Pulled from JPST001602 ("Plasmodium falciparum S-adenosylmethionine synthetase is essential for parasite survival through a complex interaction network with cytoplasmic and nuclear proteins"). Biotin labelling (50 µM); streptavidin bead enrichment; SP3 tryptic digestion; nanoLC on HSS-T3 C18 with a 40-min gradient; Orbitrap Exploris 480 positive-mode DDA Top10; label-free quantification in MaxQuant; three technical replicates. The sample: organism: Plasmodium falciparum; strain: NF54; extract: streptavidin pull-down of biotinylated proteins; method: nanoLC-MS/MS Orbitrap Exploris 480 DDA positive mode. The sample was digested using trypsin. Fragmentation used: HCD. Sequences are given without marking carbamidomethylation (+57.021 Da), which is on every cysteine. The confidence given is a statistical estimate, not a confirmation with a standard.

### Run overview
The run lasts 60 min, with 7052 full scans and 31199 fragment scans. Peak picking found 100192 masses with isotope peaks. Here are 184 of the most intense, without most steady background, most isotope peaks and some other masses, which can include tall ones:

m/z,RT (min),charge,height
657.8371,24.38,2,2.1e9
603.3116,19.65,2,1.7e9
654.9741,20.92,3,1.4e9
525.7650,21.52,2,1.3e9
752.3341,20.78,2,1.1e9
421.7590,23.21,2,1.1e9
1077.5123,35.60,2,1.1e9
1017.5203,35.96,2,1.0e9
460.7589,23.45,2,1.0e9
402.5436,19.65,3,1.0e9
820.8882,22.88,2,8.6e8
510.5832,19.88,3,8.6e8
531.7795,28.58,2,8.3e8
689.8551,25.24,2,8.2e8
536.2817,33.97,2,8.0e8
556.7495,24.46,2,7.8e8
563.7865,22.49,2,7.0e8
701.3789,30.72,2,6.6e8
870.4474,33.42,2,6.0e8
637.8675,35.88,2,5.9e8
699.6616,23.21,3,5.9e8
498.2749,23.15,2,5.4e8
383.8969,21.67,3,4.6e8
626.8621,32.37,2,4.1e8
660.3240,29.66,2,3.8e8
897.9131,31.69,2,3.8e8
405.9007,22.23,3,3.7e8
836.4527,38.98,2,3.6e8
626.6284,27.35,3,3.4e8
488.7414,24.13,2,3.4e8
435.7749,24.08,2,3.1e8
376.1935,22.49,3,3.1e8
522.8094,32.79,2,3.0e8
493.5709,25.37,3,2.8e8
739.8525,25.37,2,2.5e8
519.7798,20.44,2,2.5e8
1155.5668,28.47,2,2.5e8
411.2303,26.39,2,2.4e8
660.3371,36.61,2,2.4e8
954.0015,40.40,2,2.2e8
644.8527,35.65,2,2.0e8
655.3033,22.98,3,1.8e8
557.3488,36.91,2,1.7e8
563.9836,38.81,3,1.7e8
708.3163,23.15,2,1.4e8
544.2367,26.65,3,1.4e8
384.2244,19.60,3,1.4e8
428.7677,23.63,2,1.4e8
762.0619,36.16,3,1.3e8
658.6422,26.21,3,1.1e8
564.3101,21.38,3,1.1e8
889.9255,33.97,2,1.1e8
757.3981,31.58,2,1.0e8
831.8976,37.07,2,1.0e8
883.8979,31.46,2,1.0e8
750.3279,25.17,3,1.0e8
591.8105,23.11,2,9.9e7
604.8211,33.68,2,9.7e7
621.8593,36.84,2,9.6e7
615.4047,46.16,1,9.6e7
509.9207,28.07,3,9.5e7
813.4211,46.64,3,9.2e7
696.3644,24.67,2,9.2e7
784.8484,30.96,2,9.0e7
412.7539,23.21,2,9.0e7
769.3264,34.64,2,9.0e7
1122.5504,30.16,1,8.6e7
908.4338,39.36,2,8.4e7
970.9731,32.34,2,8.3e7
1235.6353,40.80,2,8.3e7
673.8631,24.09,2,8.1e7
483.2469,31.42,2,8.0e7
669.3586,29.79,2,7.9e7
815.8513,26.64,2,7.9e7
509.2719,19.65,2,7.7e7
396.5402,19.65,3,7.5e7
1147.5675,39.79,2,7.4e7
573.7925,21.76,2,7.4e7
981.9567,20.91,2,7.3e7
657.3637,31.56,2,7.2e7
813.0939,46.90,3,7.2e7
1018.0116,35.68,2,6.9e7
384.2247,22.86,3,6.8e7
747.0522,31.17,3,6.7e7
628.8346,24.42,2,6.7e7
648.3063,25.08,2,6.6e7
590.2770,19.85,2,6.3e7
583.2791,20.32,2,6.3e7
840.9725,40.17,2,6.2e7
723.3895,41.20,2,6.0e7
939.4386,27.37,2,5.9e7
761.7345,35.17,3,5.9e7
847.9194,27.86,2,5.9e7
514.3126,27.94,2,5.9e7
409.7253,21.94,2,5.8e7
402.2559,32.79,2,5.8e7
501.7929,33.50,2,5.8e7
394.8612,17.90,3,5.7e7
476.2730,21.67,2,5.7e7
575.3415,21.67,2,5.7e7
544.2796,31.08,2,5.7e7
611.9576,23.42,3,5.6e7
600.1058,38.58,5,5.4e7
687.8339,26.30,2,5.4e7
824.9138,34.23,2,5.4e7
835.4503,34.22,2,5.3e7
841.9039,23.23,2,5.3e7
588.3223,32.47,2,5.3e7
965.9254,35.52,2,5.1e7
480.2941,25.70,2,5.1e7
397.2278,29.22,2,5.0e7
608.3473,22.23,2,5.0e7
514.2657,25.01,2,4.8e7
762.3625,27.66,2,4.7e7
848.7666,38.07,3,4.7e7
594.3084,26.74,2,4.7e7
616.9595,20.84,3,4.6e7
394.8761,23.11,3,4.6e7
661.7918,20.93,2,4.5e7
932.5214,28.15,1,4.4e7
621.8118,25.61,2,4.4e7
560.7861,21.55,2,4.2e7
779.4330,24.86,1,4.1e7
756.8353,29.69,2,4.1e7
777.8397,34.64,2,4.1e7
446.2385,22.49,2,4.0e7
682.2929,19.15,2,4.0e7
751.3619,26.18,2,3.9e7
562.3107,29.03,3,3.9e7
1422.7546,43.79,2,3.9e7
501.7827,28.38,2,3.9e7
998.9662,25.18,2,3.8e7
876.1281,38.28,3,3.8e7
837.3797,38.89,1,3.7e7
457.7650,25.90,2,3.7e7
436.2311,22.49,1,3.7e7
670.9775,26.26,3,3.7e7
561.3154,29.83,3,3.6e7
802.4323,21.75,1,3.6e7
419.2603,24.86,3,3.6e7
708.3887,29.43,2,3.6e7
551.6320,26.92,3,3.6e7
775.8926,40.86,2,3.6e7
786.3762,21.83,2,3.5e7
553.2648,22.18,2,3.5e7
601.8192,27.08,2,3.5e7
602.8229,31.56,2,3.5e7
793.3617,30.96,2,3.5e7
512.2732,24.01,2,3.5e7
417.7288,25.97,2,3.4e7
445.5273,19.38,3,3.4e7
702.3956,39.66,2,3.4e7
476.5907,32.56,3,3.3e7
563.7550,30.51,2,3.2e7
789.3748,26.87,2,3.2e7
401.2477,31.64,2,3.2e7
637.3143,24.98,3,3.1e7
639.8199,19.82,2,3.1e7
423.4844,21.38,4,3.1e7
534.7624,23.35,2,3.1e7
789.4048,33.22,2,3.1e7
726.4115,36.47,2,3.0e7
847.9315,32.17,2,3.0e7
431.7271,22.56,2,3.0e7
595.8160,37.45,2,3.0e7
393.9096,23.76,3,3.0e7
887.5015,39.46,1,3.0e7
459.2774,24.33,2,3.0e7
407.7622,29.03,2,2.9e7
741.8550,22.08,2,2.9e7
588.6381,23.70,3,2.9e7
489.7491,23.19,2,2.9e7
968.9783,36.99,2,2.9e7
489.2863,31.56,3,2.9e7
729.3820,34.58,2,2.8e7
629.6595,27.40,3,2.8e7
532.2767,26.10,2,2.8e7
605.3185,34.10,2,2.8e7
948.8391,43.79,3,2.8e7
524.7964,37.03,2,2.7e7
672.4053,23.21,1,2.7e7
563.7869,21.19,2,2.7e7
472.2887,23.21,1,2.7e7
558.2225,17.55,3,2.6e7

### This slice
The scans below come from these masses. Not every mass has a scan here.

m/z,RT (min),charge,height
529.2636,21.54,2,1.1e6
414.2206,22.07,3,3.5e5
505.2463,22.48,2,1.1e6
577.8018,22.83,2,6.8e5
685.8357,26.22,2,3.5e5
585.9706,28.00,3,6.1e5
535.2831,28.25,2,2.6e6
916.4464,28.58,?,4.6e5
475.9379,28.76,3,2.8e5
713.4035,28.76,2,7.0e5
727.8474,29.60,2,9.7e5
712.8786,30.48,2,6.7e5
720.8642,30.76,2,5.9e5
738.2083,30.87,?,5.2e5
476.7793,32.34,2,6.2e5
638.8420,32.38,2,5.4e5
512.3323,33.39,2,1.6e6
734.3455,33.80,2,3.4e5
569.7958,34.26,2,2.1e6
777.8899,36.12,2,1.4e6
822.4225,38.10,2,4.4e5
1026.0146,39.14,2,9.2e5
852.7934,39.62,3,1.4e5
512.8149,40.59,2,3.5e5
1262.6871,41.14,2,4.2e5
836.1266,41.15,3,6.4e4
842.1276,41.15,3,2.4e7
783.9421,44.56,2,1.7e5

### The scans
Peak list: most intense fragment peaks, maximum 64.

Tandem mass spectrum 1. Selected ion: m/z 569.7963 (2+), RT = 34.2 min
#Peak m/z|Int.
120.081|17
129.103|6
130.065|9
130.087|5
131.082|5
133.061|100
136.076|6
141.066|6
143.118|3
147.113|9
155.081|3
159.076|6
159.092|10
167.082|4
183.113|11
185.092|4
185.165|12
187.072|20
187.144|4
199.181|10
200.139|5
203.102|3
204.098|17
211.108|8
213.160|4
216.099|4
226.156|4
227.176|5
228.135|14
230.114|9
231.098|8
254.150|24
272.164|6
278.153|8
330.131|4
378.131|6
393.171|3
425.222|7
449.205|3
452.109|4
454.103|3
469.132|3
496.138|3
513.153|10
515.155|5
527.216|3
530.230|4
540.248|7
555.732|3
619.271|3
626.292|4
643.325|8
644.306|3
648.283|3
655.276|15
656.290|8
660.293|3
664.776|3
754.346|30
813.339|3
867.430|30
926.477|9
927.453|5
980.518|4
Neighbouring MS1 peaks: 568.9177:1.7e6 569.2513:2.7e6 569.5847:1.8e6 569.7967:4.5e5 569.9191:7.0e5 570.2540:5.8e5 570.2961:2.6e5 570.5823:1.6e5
Marked peaks: F immonium = 120.081, y1-H2O = 129.103, y1-NH3 = 130.087, a2 = 131.082, b2-H2O = 141.066, y1 = 147.113, b2 = 159.076, b3-H2O = 254.150, b3 = 272.164, y2 = 278.153, internal VDD = 330.131, internal DDF = 378.131, y3 = 425.222, y4 = 540.248, y5 = 655.276, y6 = 754.346, y7 = 867.430, y8 = 980.518
Proposed peptides:
  GTILVDDFMK, almost certain, 99%

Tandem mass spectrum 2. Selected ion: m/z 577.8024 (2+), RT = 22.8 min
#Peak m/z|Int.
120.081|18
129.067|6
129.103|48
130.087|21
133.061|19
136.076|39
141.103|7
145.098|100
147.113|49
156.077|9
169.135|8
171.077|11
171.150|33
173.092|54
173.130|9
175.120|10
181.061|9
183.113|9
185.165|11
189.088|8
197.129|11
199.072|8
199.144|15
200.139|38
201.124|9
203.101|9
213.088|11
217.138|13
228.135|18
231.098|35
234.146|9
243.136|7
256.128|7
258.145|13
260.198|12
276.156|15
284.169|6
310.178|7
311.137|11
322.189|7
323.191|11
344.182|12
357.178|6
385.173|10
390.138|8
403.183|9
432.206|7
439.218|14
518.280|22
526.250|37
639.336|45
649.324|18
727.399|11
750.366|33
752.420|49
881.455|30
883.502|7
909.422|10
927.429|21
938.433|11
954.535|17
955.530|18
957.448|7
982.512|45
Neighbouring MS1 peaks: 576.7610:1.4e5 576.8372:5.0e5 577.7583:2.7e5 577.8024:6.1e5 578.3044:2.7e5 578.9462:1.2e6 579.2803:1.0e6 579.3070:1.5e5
Marked peaks: y1-H2O = 129.103, y1-NH3 = 130.087, Y immonium = 136.076, a2 = 145.098, y1 = 147.113, b2 = 173.092, internal IS-CO = 173.130, internal IS-H2O = 183.113, internal IS = 201.124, internal TE-CO = 203.101, internal TE-H2O = 213.088, internal TE = 231.098, internal EI = 243.136, b3-H2O = 256.128, y2-H2O = 258.145, y2 = 276.156, internal TEI = 344.182, b4-H2O = 385.173, b4 = 403.183, y3 = 439.218, y4 = 526.250, y5 = 639.336, y6 = 752.420, y7 = 881.455, y8 = 982.512
Proposed peptides:
  TATEIISYEK, almost certain, 99%

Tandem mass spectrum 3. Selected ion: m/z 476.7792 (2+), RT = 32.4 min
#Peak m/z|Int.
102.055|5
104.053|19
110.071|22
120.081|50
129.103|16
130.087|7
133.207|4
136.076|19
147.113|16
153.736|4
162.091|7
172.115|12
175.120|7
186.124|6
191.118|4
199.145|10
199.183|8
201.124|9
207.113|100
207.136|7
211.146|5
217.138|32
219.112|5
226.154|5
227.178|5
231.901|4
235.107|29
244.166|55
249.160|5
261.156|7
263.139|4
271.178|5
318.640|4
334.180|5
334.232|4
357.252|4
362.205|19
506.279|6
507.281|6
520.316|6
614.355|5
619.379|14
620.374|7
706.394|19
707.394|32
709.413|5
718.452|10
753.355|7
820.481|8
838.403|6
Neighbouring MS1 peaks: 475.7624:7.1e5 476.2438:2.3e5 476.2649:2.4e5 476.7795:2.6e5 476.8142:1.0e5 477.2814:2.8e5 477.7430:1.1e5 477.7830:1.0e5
Marked peaks: F immonium = 120.081, y1-H2O = 129.103, y1-NH3 = 130.087, Y immonium = 136.076, y1 = 147.113, internal VV = 199.145, a2 = 207.113, internal IP = 211.146, y2-H2O = 226.154, b2 = 235.107, y2 = 244.166, internal VY = 263.139, b3 = 334.180, y3 = 357.252, y4 = 520.316, y5 = 619.379, y6 = 718.452
Proposed peptides:
  SFVVYIPK, almost certain, 99%

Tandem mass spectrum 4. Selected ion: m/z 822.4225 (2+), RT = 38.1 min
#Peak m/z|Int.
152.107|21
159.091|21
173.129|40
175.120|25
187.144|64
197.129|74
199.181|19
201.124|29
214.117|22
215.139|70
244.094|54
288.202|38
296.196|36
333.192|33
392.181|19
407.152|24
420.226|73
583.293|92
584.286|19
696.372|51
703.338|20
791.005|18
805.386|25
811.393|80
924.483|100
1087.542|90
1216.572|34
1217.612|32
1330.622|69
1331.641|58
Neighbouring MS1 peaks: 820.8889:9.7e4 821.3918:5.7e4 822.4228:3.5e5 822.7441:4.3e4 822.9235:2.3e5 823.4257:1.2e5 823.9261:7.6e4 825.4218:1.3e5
Marked peaks: W immonium = 159.091, internal TV-CO = 173.129, a2 = 187.144, b2-H2O = 197.129, internal TV = 201.124, internal VN = 214.117, b2 = 215.139, internal NE = 244.094, b3-H2O = 296.196, y2 = 333.192, internal YID = 392.181, y3 = 420.226, y4 = 583.293, y5 = 696.372, b6-NH3 = 703.338, y6 = 811.393, y7 = 924.483, y8 = 1087.542, y9 = 1216.572, y10 = 1330.622
Proposed peptides:
  LTVNEYIDIYSWK, almost certain, 99%

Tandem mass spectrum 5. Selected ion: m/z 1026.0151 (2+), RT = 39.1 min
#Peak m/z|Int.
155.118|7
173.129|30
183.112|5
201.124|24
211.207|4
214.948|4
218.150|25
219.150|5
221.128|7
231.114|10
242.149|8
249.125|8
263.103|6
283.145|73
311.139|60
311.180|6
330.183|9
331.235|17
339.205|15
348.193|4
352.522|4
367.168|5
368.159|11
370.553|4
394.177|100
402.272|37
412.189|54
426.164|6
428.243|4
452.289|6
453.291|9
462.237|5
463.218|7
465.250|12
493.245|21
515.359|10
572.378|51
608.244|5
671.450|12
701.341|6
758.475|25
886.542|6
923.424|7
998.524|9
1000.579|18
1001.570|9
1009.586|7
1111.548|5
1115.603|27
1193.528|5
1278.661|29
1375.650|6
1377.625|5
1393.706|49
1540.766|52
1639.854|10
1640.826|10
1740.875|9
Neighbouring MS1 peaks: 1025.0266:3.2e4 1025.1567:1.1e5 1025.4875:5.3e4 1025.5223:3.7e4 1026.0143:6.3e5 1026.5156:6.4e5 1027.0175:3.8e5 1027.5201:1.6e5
Marked peaks: y2-NH3 = 201.124, y2 = 218.150, internal FT-CO = 221.128, internal FT-H2O = 231.114, internal GIA = 242.149, internal FT = 249.125, internal FD = 263.103, a2 = 283.145, b2 = 311.139, internal FTV-H2O = 330.183, y3 = 331.235, internal FTV = 348.193, b3-H2O = 394.177, y4 = 402.272, b3 = 412.189, internal FDY = 426.164, internal TVFD = 463.218, b4-H2O = 493.245, y5 = 515.359, y6 = 572.378, y7 = 671.450, y8 = 758.475, y9 = 886.542, y10 = 1000.579, y11 = 1115.603, y12 = 1278.661, y13 = 1393.706, y14 = 1540.766, y15 = 1639.854, y16 = 1740.875
Proposed peptides:
  YFTVFDYDNQSVGIALAK, almost certain, 99%

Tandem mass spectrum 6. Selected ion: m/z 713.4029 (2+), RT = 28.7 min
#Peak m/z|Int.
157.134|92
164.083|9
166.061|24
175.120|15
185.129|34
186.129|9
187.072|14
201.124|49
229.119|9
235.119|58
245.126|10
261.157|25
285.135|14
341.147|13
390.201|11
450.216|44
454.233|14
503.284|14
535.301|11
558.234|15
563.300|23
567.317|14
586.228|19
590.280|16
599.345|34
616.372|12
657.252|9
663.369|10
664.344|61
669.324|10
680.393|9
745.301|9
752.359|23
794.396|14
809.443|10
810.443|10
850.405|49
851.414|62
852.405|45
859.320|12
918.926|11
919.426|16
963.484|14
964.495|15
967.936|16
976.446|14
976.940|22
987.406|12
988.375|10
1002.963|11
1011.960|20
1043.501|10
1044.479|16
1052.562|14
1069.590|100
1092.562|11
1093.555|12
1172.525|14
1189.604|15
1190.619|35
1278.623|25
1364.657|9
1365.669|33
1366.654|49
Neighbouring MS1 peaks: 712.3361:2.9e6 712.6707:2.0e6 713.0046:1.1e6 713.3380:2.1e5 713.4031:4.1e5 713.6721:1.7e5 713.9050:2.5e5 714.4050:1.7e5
Marked peaks: a2 = 201.124, b2 = 229.119, y2 = 261.157, internal PEN = 341.147, y3 = 390.201, internal PENI = 454.233, y4 = 503.284, y9^2+ = 535.301, internal PENIL = 567.317, y10^2+ = 599.345, y5 = 616.372, b7 = 810.443, y9-NH3 = 1052.562, y9 = 1069.590
Proposed peptides:
  DIKPENILLENK, almost certain, 99%

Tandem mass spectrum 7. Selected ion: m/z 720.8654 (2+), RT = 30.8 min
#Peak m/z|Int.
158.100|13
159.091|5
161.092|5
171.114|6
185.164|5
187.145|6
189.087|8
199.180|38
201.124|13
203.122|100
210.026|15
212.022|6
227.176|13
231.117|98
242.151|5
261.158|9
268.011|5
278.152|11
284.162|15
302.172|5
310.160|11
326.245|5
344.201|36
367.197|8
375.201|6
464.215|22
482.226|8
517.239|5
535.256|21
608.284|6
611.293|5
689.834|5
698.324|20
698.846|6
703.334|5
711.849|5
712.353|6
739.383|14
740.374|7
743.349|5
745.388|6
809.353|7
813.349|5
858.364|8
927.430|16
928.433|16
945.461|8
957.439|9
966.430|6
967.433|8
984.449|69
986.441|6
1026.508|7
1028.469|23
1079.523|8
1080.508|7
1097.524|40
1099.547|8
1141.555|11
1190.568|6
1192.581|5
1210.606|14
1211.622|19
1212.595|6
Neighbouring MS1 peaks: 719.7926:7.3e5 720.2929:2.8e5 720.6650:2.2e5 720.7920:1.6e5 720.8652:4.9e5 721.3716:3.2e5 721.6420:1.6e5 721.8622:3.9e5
Marked peaks: internal LG = 171.114, internal IL-CO = 199.180, a2 = 203.122, internal IL = 227.176, b2 = 231.117, y2 = 278.152, internal VIL = 326.245, b3 = 344.201, y4 = 464.215, y5-H2O = 517.239, y5 = 535.256, y6 = 698.324, precursor-H2O^2+ = 711.849, precursor-NH3^2+ = 712.353, y7-NH3 = 809.353, y8 = 927.430, y8 13C = 928.433, y9-H2O = 966.430, y9-NH3 = 967.433, y9 = 984.449, y10-H2O = 1079.523, y10-NH3 = 1080.508, y10 = 1097.524, y11-H2O = 1192.581, y11 = 1210.606
Proposed peptides:
  MVILGTQYAGEMK, almost certain, 99%

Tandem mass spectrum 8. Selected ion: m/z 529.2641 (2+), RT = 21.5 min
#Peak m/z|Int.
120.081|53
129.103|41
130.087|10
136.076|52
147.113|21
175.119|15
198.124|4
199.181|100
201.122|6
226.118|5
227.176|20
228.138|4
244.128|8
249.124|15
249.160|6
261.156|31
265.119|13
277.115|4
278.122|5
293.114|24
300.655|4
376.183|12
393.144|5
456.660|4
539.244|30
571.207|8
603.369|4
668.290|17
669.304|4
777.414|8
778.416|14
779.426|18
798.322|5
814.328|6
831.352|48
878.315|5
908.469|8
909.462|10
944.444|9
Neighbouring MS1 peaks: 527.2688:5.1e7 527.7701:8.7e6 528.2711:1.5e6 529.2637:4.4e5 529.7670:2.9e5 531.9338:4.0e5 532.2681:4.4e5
Marked peaks: y1-H2O = 129.103, y1-NH3 = 130.087, Y immonium = 136.076, y1 = 147.113, a2 = 199.181, b2 = 227.176, y2-NH3 = 244.128, y2 = 261.156, internal YE-CO = 265.119, internal YE = 293.114, y3 = 376.183, internal YDN = 393.144, y4 = 539.244, internal YEYD = 571.207, y5 = 668.290, y6-NH3 = 814.328, y6 = 831.352, y7 = 944.444
Proposed peptides:
  LIYEYDNK, almost certain, 99%

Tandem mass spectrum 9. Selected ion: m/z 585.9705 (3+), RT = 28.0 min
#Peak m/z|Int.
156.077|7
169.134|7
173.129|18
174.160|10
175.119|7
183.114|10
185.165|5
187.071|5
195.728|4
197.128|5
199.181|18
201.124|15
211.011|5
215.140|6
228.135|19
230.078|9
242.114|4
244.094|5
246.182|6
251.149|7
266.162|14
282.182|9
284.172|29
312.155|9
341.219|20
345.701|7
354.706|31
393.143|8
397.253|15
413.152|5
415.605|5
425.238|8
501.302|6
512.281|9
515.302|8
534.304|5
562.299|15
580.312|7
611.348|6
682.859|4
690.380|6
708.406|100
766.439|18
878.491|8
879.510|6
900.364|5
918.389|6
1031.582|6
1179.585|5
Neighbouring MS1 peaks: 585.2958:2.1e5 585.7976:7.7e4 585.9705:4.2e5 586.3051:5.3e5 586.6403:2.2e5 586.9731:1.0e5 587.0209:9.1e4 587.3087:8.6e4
Marked peaks: internal PV-CO = 169.134, a2 = 173.129, b2-H2O = 183.114, internal GE = 187.071, internal PV = 197.128, b2 = 201.124, internal ND = 230.078, internal GEG = 244.094, internal IH = 251.149, y2-H2O = 266.162, b3-H2O = 282.182, y2 = 284.172, internal PVD = 312.155, y6-H2O^2+ = 345.701, y6^2+ = 354.706, internal YND = 393.143, y3 = 397.253, internal IPVD = 425.238, y4 = 512.281, internal PVDIH = 562.299, y5 = 611.348, y6-H2O = 690.380, y6 = 708.406, b9-NH3 = 918.389, y11 = 1179.585
Proposed peptides:
  ISVYNDGEGIPVDIHK, highly likely, 90%

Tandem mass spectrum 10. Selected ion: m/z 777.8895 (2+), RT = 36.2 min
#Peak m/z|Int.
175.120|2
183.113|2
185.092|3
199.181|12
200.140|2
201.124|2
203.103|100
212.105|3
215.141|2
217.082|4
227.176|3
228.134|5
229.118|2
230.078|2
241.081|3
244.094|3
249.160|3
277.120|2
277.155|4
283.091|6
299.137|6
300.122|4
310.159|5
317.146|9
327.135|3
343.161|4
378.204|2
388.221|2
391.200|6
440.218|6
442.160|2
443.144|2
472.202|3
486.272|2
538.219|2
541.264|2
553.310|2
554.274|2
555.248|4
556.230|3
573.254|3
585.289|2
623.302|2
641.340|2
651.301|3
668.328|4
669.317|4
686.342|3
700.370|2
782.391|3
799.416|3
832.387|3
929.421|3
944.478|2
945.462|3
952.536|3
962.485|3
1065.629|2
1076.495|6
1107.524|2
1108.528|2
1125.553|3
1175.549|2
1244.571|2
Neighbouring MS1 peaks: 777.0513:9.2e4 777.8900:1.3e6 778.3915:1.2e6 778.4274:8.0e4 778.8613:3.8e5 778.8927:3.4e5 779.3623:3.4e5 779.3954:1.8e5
Marked peaks: y2-H2O = 185.092, a2 = 199.181, internal LN-CO = 200.140, internal LD-CO = 201.124, y2 = 203.103, internal NP = 212.105, internal TL = 215.141, b2 = 227.176, internal LN = 228.134, internal LD = 229.118, internal DN = 230.078, internal NE = 244.094, internal LY-CO = 249.160, internal LY = 277.155, y3-H2O = 299.137, y3-NH3 = 300.122, y3 = 317.146, internal YY = 327.135, internal LDN = 343.161, internal TLY = 378.204, internal YLN = 391.200, internal LYY = 440.218, internal LDNE = 472.202, internal TLYY = 541.264, b5 = 585.289, b6-H2O = 668.328, b6-NH3 = 669.317, b6 = 686.342, b7-NH3 = 782.391, b7 = 799.416, b8-H2O = 944.478, b8-NH3 = 945.462, b8 = 962.485, b9-NH3 = 1108.528, b9 = 1125.553
Proposed peptides:
  LLDNETLYYLNPS, almost certain, 99%

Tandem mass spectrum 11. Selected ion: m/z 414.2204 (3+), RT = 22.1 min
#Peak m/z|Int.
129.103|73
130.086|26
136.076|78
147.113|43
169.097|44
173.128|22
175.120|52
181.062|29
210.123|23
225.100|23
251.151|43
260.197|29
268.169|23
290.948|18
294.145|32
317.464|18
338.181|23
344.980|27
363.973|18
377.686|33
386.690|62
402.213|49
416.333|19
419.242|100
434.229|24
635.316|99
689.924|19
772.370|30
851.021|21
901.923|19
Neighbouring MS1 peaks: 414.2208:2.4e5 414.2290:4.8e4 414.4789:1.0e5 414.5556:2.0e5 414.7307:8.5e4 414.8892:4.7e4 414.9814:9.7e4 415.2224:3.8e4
Marked peaks: y1 = 175.120, y3^2+ = 210.123, b2-H2O = 225.100, internal IH = 251.151, b3-H2O = 338.181, y6-H2O^2+ = 377.686, y6^2+ = 386.690, y3-NH3 = 402.213, y3 = 419.242, y7-H2O^2+ = 434.229, y5 = 635.316, y6 = 772.370
Proposed peptides:
  QNIIHSEPFR, highly likely, 90%

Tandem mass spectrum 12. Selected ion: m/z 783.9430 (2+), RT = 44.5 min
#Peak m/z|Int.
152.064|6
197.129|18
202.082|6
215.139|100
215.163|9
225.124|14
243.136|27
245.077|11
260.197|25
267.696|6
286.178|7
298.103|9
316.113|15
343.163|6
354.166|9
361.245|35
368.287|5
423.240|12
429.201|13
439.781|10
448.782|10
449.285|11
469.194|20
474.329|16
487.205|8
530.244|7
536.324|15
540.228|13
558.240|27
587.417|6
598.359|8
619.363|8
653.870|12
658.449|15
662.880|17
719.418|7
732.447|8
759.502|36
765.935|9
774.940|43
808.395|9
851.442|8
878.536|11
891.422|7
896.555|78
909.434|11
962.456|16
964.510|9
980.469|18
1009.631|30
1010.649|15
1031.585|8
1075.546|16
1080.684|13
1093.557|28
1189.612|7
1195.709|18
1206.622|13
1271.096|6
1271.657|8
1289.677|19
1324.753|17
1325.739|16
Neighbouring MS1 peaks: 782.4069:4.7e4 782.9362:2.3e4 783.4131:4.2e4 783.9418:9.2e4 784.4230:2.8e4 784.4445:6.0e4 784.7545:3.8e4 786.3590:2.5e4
Marked peaks: a2 = 215.139, b2-H2O = 225.124, b2 = 243.136, internal ED = 245.077, y2 = 260.197, internal TAI = 286.178, internal EDA-H2O = 298.103, internal EDA = 316.113, b3-H2O = 354.166, y3 = 361.245, internal IEDA = 429.201, y8-H2O^2+ = 439.781, y8^2+ = 448.782, y8^2+ 13C = 449.285, b4-H2O = 469.194, y4 = 474.329, b4 = 487.205, a5 = 530.244, b5-H2O = 540.228, b5 = 558.240, y5 = 587.417, y11^2+ = 598.359, y12-H2O^2+ = 653.870, y6 = 658.449, y12^2+ = 662.880, y13^2+ = 719.418, y7 = 759.502, precursor-H2O^2+ = 774.940, b7 = 808.395, y8-H2O = 878.536, b8-H2O = 891.422, y8 = 896.555, b8 = 909.434, b9-H2O = 962.456, b9 = 980.469, y9 = 1009.631, b10-H2O = 1075.546, y10 = 1080.684, b10 = 1093.557, y11 = 1195.709, b11 = 1206.622, b12-H2O = 1289.677, y12 = 1324.753
Proposed peptides:
  EIEDAIHTAILTLK, highly likely, 85%
  ELEDAIHTAILTLK, less likely, 10%
The I/L forms fit the peaks equally well.

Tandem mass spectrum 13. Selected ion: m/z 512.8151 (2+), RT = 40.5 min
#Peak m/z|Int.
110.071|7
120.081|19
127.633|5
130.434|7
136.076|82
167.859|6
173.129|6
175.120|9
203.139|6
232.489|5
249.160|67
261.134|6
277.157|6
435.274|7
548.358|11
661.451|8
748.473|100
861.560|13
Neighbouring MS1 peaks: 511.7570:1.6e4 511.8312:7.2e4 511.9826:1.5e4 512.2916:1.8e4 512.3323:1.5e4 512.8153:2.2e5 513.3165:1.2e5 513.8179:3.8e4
Marked peaks: F immonium = 120.081, Y immonium = 136.076, y1 = 175.120, a2 = 249.160, b2 = 277.157, y3 = 435.274, y4 = 548.358, y6 = 748.473, y7 = 861.560
Proposed peptides:
  YISILFLR, almost certain, 99%

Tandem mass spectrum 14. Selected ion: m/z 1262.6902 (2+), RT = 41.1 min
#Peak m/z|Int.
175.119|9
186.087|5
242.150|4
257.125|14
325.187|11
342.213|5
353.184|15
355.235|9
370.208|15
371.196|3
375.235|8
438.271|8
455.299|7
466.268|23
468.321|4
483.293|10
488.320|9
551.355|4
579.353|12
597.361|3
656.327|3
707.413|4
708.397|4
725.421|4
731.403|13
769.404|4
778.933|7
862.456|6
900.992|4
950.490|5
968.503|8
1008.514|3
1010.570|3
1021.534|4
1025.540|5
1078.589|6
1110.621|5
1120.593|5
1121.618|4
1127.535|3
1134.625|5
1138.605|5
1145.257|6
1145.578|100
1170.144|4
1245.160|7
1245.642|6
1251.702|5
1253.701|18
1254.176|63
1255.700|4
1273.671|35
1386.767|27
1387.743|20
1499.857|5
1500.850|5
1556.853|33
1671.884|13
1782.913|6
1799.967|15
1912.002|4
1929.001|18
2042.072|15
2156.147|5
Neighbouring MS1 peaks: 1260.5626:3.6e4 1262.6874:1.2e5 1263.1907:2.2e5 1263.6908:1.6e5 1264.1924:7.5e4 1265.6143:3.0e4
Marked peaks: y1 = 175.119, b2 = 186.087, internal GAL = 242.150, b3 = 257.125, a4 = 342.213, b4-NH3 = 353.184, internal GALL = 355.235, b4 = 370.208, internal LEQ = 371.196, y3 = 375.235, a5 = 455.299, b5-NH3 = 466.268, b5 = 483.293, y4 = 488.320, b6-NH3 = 579.353, b7-H2O = 707.413, b7-NH3 = 708.397, b7 = 725.421, y7 = 731.403, y14^2+ = 778.933, y8 = 862.456, b9-H2O = 950.490, b9 = 968.503, b10-NH3 = 1008.514, y18^2+ = 1021.534, b10 = 1025.540, a11 = 1110.621, b11-H2O = 1120.593, y20^2+ = 1134.625, b11 = 1138.605, y10 = 1145.578, y21^2+ = 1170.144, b12 = 1251.702, precursor-NH3^2+ = 1254.176, y11 = 1273.671, y12 = 1386.767, y13 = 1499.857, y13 13C = 1500.850, y14 = 1556.853, y15 = 1671.884, y16-NH3 = 1782.913, y16 = 1799.967, y17 = 1929.001, y18 = 2042.072
Proposed peptides:
  QGALLLEQDGIIKPWMGGEISLR, almost certain, 99%

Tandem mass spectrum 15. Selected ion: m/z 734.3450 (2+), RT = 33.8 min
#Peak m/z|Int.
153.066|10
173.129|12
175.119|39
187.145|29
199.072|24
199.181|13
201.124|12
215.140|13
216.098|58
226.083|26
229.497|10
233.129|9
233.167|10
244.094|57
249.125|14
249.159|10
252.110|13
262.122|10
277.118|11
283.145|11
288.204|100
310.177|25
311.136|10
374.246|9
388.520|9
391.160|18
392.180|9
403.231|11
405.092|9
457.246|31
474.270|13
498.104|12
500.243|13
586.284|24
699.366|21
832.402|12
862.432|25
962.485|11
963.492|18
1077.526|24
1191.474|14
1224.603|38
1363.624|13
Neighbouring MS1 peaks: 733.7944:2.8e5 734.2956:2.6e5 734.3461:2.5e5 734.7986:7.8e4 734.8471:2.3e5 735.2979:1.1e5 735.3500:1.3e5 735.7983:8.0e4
Marked peaks: a2 = 216.098, b2-H2O = 226.083, b2 = 244.094, internal EF-CO = 249.125, internal EF = 277.118, internal FY-CO = 283.145, y2 = 310.177, internal FY = 311.136, b3 = 391.160, y3 = 457.246, y4 = 586.284, y5 = 699.366, y6 = 862.432, y7 = 963.492, y8 = 1077.526, y9 = 1224.603
Proposed peptides:
  NEFNTYLEFYK, almost certain, 99%

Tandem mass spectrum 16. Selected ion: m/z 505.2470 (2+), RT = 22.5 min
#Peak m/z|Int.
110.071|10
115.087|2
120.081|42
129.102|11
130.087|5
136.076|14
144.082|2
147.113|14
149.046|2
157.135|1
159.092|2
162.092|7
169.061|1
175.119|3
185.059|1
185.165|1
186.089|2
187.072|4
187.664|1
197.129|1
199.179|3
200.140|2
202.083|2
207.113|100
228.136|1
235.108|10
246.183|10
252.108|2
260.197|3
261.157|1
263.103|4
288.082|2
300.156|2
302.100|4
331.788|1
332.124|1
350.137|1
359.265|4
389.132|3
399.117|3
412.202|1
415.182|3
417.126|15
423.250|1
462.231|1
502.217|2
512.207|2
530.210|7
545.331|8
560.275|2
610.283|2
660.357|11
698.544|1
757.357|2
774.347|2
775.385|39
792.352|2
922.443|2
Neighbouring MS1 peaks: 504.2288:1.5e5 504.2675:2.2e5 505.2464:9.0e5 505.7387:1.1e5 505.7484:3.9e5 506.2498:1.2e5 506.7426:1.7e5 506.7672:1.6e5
Marked peaks: F immonium = 120.081, y1-H2O = 129.102, y1-NH3 = 130.087, y1 = 147.113, internal GE-H2O = 169.061, internal GE = 187.072, a2 = 207.113, b2 = 235.108, y2 = 246.183, internal FD = 263.103, internal DDG = 288.082, internal GEI = 300.156, internal DGE = 302.100, b3-H2O = 332.124, b3 = 350.137, y3 = 359.265, internal DGEI = 415.182, internal DDGE = 417.126, y5 = 545.331, y6 = 660.357, y7 = 775.385, y8 = 922.443
Proposed peptides:
  SFDDGEIVK, almost certain, 99%

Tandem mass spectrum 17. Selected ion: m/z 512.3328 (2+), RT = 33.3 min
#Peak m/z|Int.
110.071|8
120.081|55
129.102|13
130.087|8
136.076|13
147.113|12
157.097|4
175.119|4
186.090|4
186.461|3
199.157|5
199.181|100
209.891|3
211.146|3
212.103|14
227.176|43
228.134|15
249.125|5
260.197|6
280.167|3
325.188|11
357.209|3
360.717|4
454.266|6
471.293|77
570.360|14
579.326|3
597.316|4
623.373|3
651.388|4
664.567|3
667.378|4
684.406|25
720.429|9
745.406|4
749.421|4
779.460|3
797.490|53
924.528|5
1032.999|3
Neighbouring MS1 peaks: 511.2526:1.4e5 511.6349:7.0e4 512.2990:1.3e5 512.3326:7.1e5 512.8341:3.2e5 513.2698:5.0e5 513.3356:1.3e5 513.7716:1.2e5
Marked peaks: y1-H2O = 129.102, y1-NH3 = 130.087, y1 = 147.113, a2 = 199.181, internal PN = 212.103, b2 = 227.176, internal IN = 228.134, y2 = 260.197, internal PNI = 325.188, y4-NH3 = 454.266, y4 = 471.293, y5 = 570.360, y6-NH3 = 667.378, y6 = 684.406, y7 = 797.490
Proposed peptides:
  LIINVPNIK, almost certain, 99%

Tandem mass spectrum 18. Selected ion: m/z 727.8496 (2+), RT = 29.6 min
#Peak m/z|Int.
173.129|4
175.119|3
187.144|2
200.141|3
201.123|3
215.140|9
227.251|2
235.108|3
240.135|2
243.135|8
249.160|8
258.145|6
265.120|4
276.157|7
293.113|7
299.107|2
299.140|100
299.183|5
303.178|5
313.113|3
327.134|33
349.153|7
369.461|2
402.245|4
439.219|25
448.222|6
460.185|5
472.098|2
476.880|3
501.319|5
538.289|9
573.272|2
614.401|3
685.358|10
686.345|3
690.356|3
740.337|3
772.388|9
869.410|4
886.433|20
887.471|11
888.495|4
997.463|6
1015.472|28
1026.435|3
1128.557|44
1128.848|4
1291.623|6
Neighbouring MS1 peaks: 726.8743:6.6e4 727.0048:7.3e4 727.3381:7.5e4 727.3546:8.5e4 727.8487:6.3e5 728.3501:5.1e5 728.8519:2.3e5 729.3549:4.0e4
Marked peaks: internal LE-CO = 215.140, internal SF = 235.108, internal LE = 243.135, y2-H2O = 258.145, internal YE-CO = 265.120, y2 = 276.157, internal YE = 293.113, a2 = 299.140, b2 = 327.134, internal NSF = 349.153, y3 = 439.219, internal NSFV = 448.222, y4 = 538.289, y5 = 685.358, y6 = 772.388, y7-NH3 = 869.410, y7 = 886.433, y8-H2O = 997.463, y8 = 1015.472, y9 = 1128.557, y10 = 1291.623
Proposed peptides:
  YYLENSFVYEK, almost certain, 99%

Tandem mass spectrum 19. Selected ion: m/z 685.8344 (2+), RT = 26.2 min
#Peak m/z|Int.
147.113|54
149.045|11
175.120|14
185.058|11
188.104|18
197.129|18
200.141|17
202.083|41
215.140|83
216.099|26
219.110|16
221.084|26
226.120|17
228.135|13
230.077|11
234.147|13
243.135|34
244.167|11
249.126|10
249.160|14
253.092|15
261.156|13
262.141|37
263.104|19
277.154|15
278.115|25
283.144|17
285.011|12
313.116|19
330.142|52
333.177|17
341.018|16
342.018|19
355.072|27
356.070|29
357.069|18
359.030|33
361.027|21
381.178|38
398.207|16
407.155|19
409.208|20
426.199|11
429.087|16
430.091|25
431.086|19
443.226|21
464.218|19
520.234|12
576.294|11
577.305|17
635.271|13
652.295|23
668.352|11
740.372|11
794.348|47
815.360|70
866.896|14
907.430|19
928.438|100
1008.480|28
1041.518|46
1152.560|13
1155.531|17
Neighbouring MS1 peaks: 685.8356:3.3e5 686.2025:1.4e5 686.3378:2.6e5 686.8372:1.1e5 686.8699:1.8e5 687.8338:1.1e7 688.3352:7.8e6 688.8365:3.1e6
Marked peaks: y1 = 147.113, b2-NH3 = 185.058, b2 = 202.083, y2 = 262.141, b3-NH3 = 313.116, b3 = 330.142, internal YNE = 407.155, y3 = 409.208, b4-NH3 = 426.199, b4 = 443.226, y4-H2O = 520.234, y9-H2O^2+ = 576.294, y5-NH3 = 635.271, y5 = 652.295, y6 = 815.360, y7 = 928.438, y8 = 1041.518, y9-NH3 = 1152.560
Proposed peptides:
  SNQIIYNEFDK, almost certain, 99%

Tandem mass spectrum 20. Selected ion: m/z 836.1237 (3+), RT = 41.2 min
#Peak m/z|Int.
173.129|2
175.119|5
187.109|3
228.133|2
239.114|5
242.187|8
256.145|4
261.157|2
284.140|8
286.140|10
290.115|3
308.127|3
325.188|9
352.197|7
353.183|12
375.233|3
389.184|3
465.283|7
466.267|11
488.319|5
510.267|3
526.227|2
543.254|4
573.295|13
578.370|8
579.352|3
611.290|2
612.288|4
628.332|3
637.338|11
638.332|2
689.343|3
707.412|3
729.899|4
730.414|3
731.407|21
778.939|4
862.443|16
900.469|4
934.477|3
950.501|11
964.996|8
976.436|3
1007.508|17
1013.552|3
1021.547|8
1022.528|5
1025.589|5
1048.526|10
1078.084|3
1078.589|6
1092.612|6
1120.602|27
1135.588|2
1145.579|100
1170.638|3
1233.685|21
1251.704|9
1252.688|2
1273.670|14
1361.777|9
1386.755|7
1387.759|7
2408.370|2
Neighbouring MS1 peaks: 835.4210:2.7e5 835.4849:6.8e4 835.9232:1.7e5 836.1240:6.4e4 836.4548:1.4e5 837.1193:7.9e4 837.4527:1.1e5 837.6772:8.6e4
Marked peaks: -
Proposed peptides: not identified

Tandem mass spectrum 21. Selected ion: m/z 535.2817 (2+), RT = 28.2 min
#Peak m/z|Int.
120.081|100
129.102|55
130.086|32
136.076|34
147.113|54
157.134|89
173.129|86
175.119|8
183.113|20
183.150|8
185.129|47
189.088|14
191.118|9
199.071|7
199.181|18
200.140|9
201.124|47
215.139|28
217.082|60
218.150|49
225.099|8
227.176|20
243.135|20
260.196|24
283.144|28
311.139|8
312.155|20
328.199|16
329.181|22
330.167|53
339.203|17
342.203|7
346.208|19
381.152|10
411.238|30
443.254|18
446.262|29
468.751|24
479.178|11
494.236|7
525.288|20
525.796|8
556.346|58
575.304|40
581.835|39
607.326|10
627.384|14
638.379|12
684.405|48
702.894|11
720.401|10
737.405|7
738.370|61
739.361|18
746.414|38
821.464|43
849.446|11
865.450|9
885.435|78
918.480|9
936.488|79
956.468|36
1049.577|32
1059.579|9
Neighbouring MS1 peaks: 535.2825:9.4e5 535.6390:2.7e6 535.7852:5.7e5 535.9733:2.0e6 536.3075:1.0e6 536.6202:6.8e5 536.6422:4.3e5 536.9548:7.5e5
Marked peaks: F immonium = 120.081, y1-H2O = 129.102, y1-NH3 = 130.086, Y immonium = 136.076, y1 = 147.113, a2 = 157.134, b2 = 185.129, y2 = 260.196, y4 = 446.262, internal YEGE = 479.178, y5 = 575.304, y6 = 738.370, y7 = 885.435, y8 = 956.468
Proposed peptides:
  LAFYEGEIK, almost certain, 99%
Probable co-eluting peptide: ISEILLDHGAPIQAK (3+, m/z 535.64): b2 = 201.124, y2 = 218.150, b3 = 330.167, y3 = 346.208, y5 = 556.346, y6 = 627.384, y7 = 684.405, y8 = 821.464, y9 = 936.488, y10 = 1049.577

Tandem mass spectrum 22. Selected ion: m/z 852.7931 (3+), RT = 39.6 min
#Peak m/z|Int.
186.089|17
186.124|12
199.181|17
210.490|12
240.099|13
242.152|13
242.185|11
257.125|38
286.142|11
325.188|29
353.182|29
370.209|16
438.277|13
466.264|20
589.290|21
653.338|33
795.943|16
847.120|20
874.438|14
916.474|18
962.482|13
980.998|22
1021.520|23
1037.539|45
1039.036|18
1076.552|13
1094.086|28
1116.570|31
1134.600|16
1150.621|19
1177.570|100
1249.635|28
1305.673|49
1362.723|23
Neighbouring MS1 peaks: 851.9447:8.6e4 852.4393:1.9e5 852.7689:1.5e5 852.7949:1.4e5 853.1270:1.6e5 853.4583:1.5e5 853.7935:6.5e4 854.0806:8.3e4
Marked peaks: b2 = 186.089, b3-NH3 = 240.099, internal GAL = 242.152, b3 = 257.125, internal DGI = 286.142, b4-NH3 = 353.182, b4 = 370.209, b5-NH3 = 466.264, y10^2+ = 589.290, y11^2+ = 653.338, precursor-NH3^3+ = 847.120, y16^2+ = 916.474, y17^2+ = 980.998, y18^2+ = 1037.539, y19^2+ = 1094.086, y20^2+ = 1150.621, y10 = 1177.570, y11 = 1305.673
Proposed peptides:
  QGALLLEQDGIIKPW(ox)M(ox)GGEISLR, less likely, 35%

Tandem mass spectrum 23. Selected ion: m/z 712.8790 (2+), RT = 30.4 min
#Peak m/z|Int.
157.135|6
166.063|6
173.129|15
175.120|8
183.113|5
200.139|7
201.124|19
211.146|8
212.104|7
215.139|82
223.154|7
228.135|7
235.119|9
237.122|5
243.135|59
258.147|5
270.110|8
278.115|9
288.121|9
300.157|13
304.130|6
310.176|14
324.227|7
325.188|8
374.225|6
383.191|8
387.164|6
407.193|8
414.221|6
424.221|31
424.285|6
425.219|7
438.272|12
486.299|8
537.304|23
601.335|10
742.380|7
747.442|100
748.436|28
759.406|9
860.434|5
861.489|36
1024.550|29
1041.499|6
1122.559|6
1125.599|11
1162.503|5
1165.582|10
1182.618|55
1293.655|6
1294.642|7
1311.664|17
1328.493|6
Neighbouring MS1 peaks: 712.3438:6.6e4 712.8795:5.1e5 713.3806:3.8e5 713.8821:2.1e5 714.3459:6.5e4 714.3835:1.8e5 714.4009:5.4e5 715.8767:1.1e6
Marked peaks: internal LN-CO = 200.139, internal PL = 211.146, internal NP = 212.104, a2 = 215.139, internal LN = 228.135, b2 = 243.135, internal EGT-H2O = 270.110, internal YN = 278.115, internal EGT = 288.121, b3 = 300.157, y2 = 310.176, internal PLL = 324.227, internal NPL = 325.188, y6^2+ = 374.225, b4-H2O = 383.191, y3-NH3 = 407.193, y3 = 424.221, internal NPLL = 438.272, y4 = 537.304, internal PLLNY = 601.335, y6 = 747.442, y7 = 861.489, y8 = 1024.550, y9 = 1125.599, y10 = 1182.618, y11-H2O = 1293.655, y11-NH3 = 1294.642, y11 = 1311.664
Proposed peptides:
  IEGTYNPLLNYK, almost certain, 99%

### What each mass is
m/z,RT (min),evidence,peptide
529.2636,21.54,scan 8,LIYEYDNK
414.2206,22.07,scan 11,QNIIHSEPFR
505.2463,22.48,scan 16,SFDDGEIVK
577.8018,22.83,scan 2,TATEIISYEK
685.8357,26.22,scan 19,SNQIIYNEFDK
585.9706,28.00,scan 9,ISVYNDGEGIPVDIHK
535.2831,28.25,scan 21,LAFYEGEIK
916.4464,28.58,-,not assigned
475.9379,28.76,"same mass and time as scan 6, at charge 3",DIKPENILLENK
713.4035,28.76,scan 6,DIKPENILLENK
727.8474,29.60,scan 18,YYLENSFVYEK
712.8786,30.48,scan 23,IEGTYNPLLNYK
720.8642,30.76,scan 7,MVILGTQYAGEMK
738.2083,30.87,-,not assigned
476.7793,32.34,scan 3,SFVVYIPK
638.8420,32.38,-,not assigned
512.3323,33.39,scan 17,LIINVPNIK
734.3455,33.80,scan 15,NEFNTYLEFYK
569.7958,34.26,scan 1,GTILVDDFMK
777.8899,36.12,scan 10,LLDNETLYYLNPS
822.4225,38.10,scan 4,LTVNEYIDIYSWK
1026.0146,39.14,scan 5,YFTVFDYDNQSVGIALAK
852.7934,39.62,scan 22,QGALLLEQDGIIKPW(ox)M(ox)GGEISLR (only a guess)
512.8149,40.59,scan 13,YISILFLR
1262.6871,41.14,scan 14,QGALLLEQDGIIKPWMGGEISLR
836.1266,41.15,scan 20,not assigned
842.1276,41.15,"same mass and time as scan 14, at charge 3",QGALLLEQDGIIKPWMGGEISLR
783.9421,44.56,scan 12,EIEDAIHTAILTLK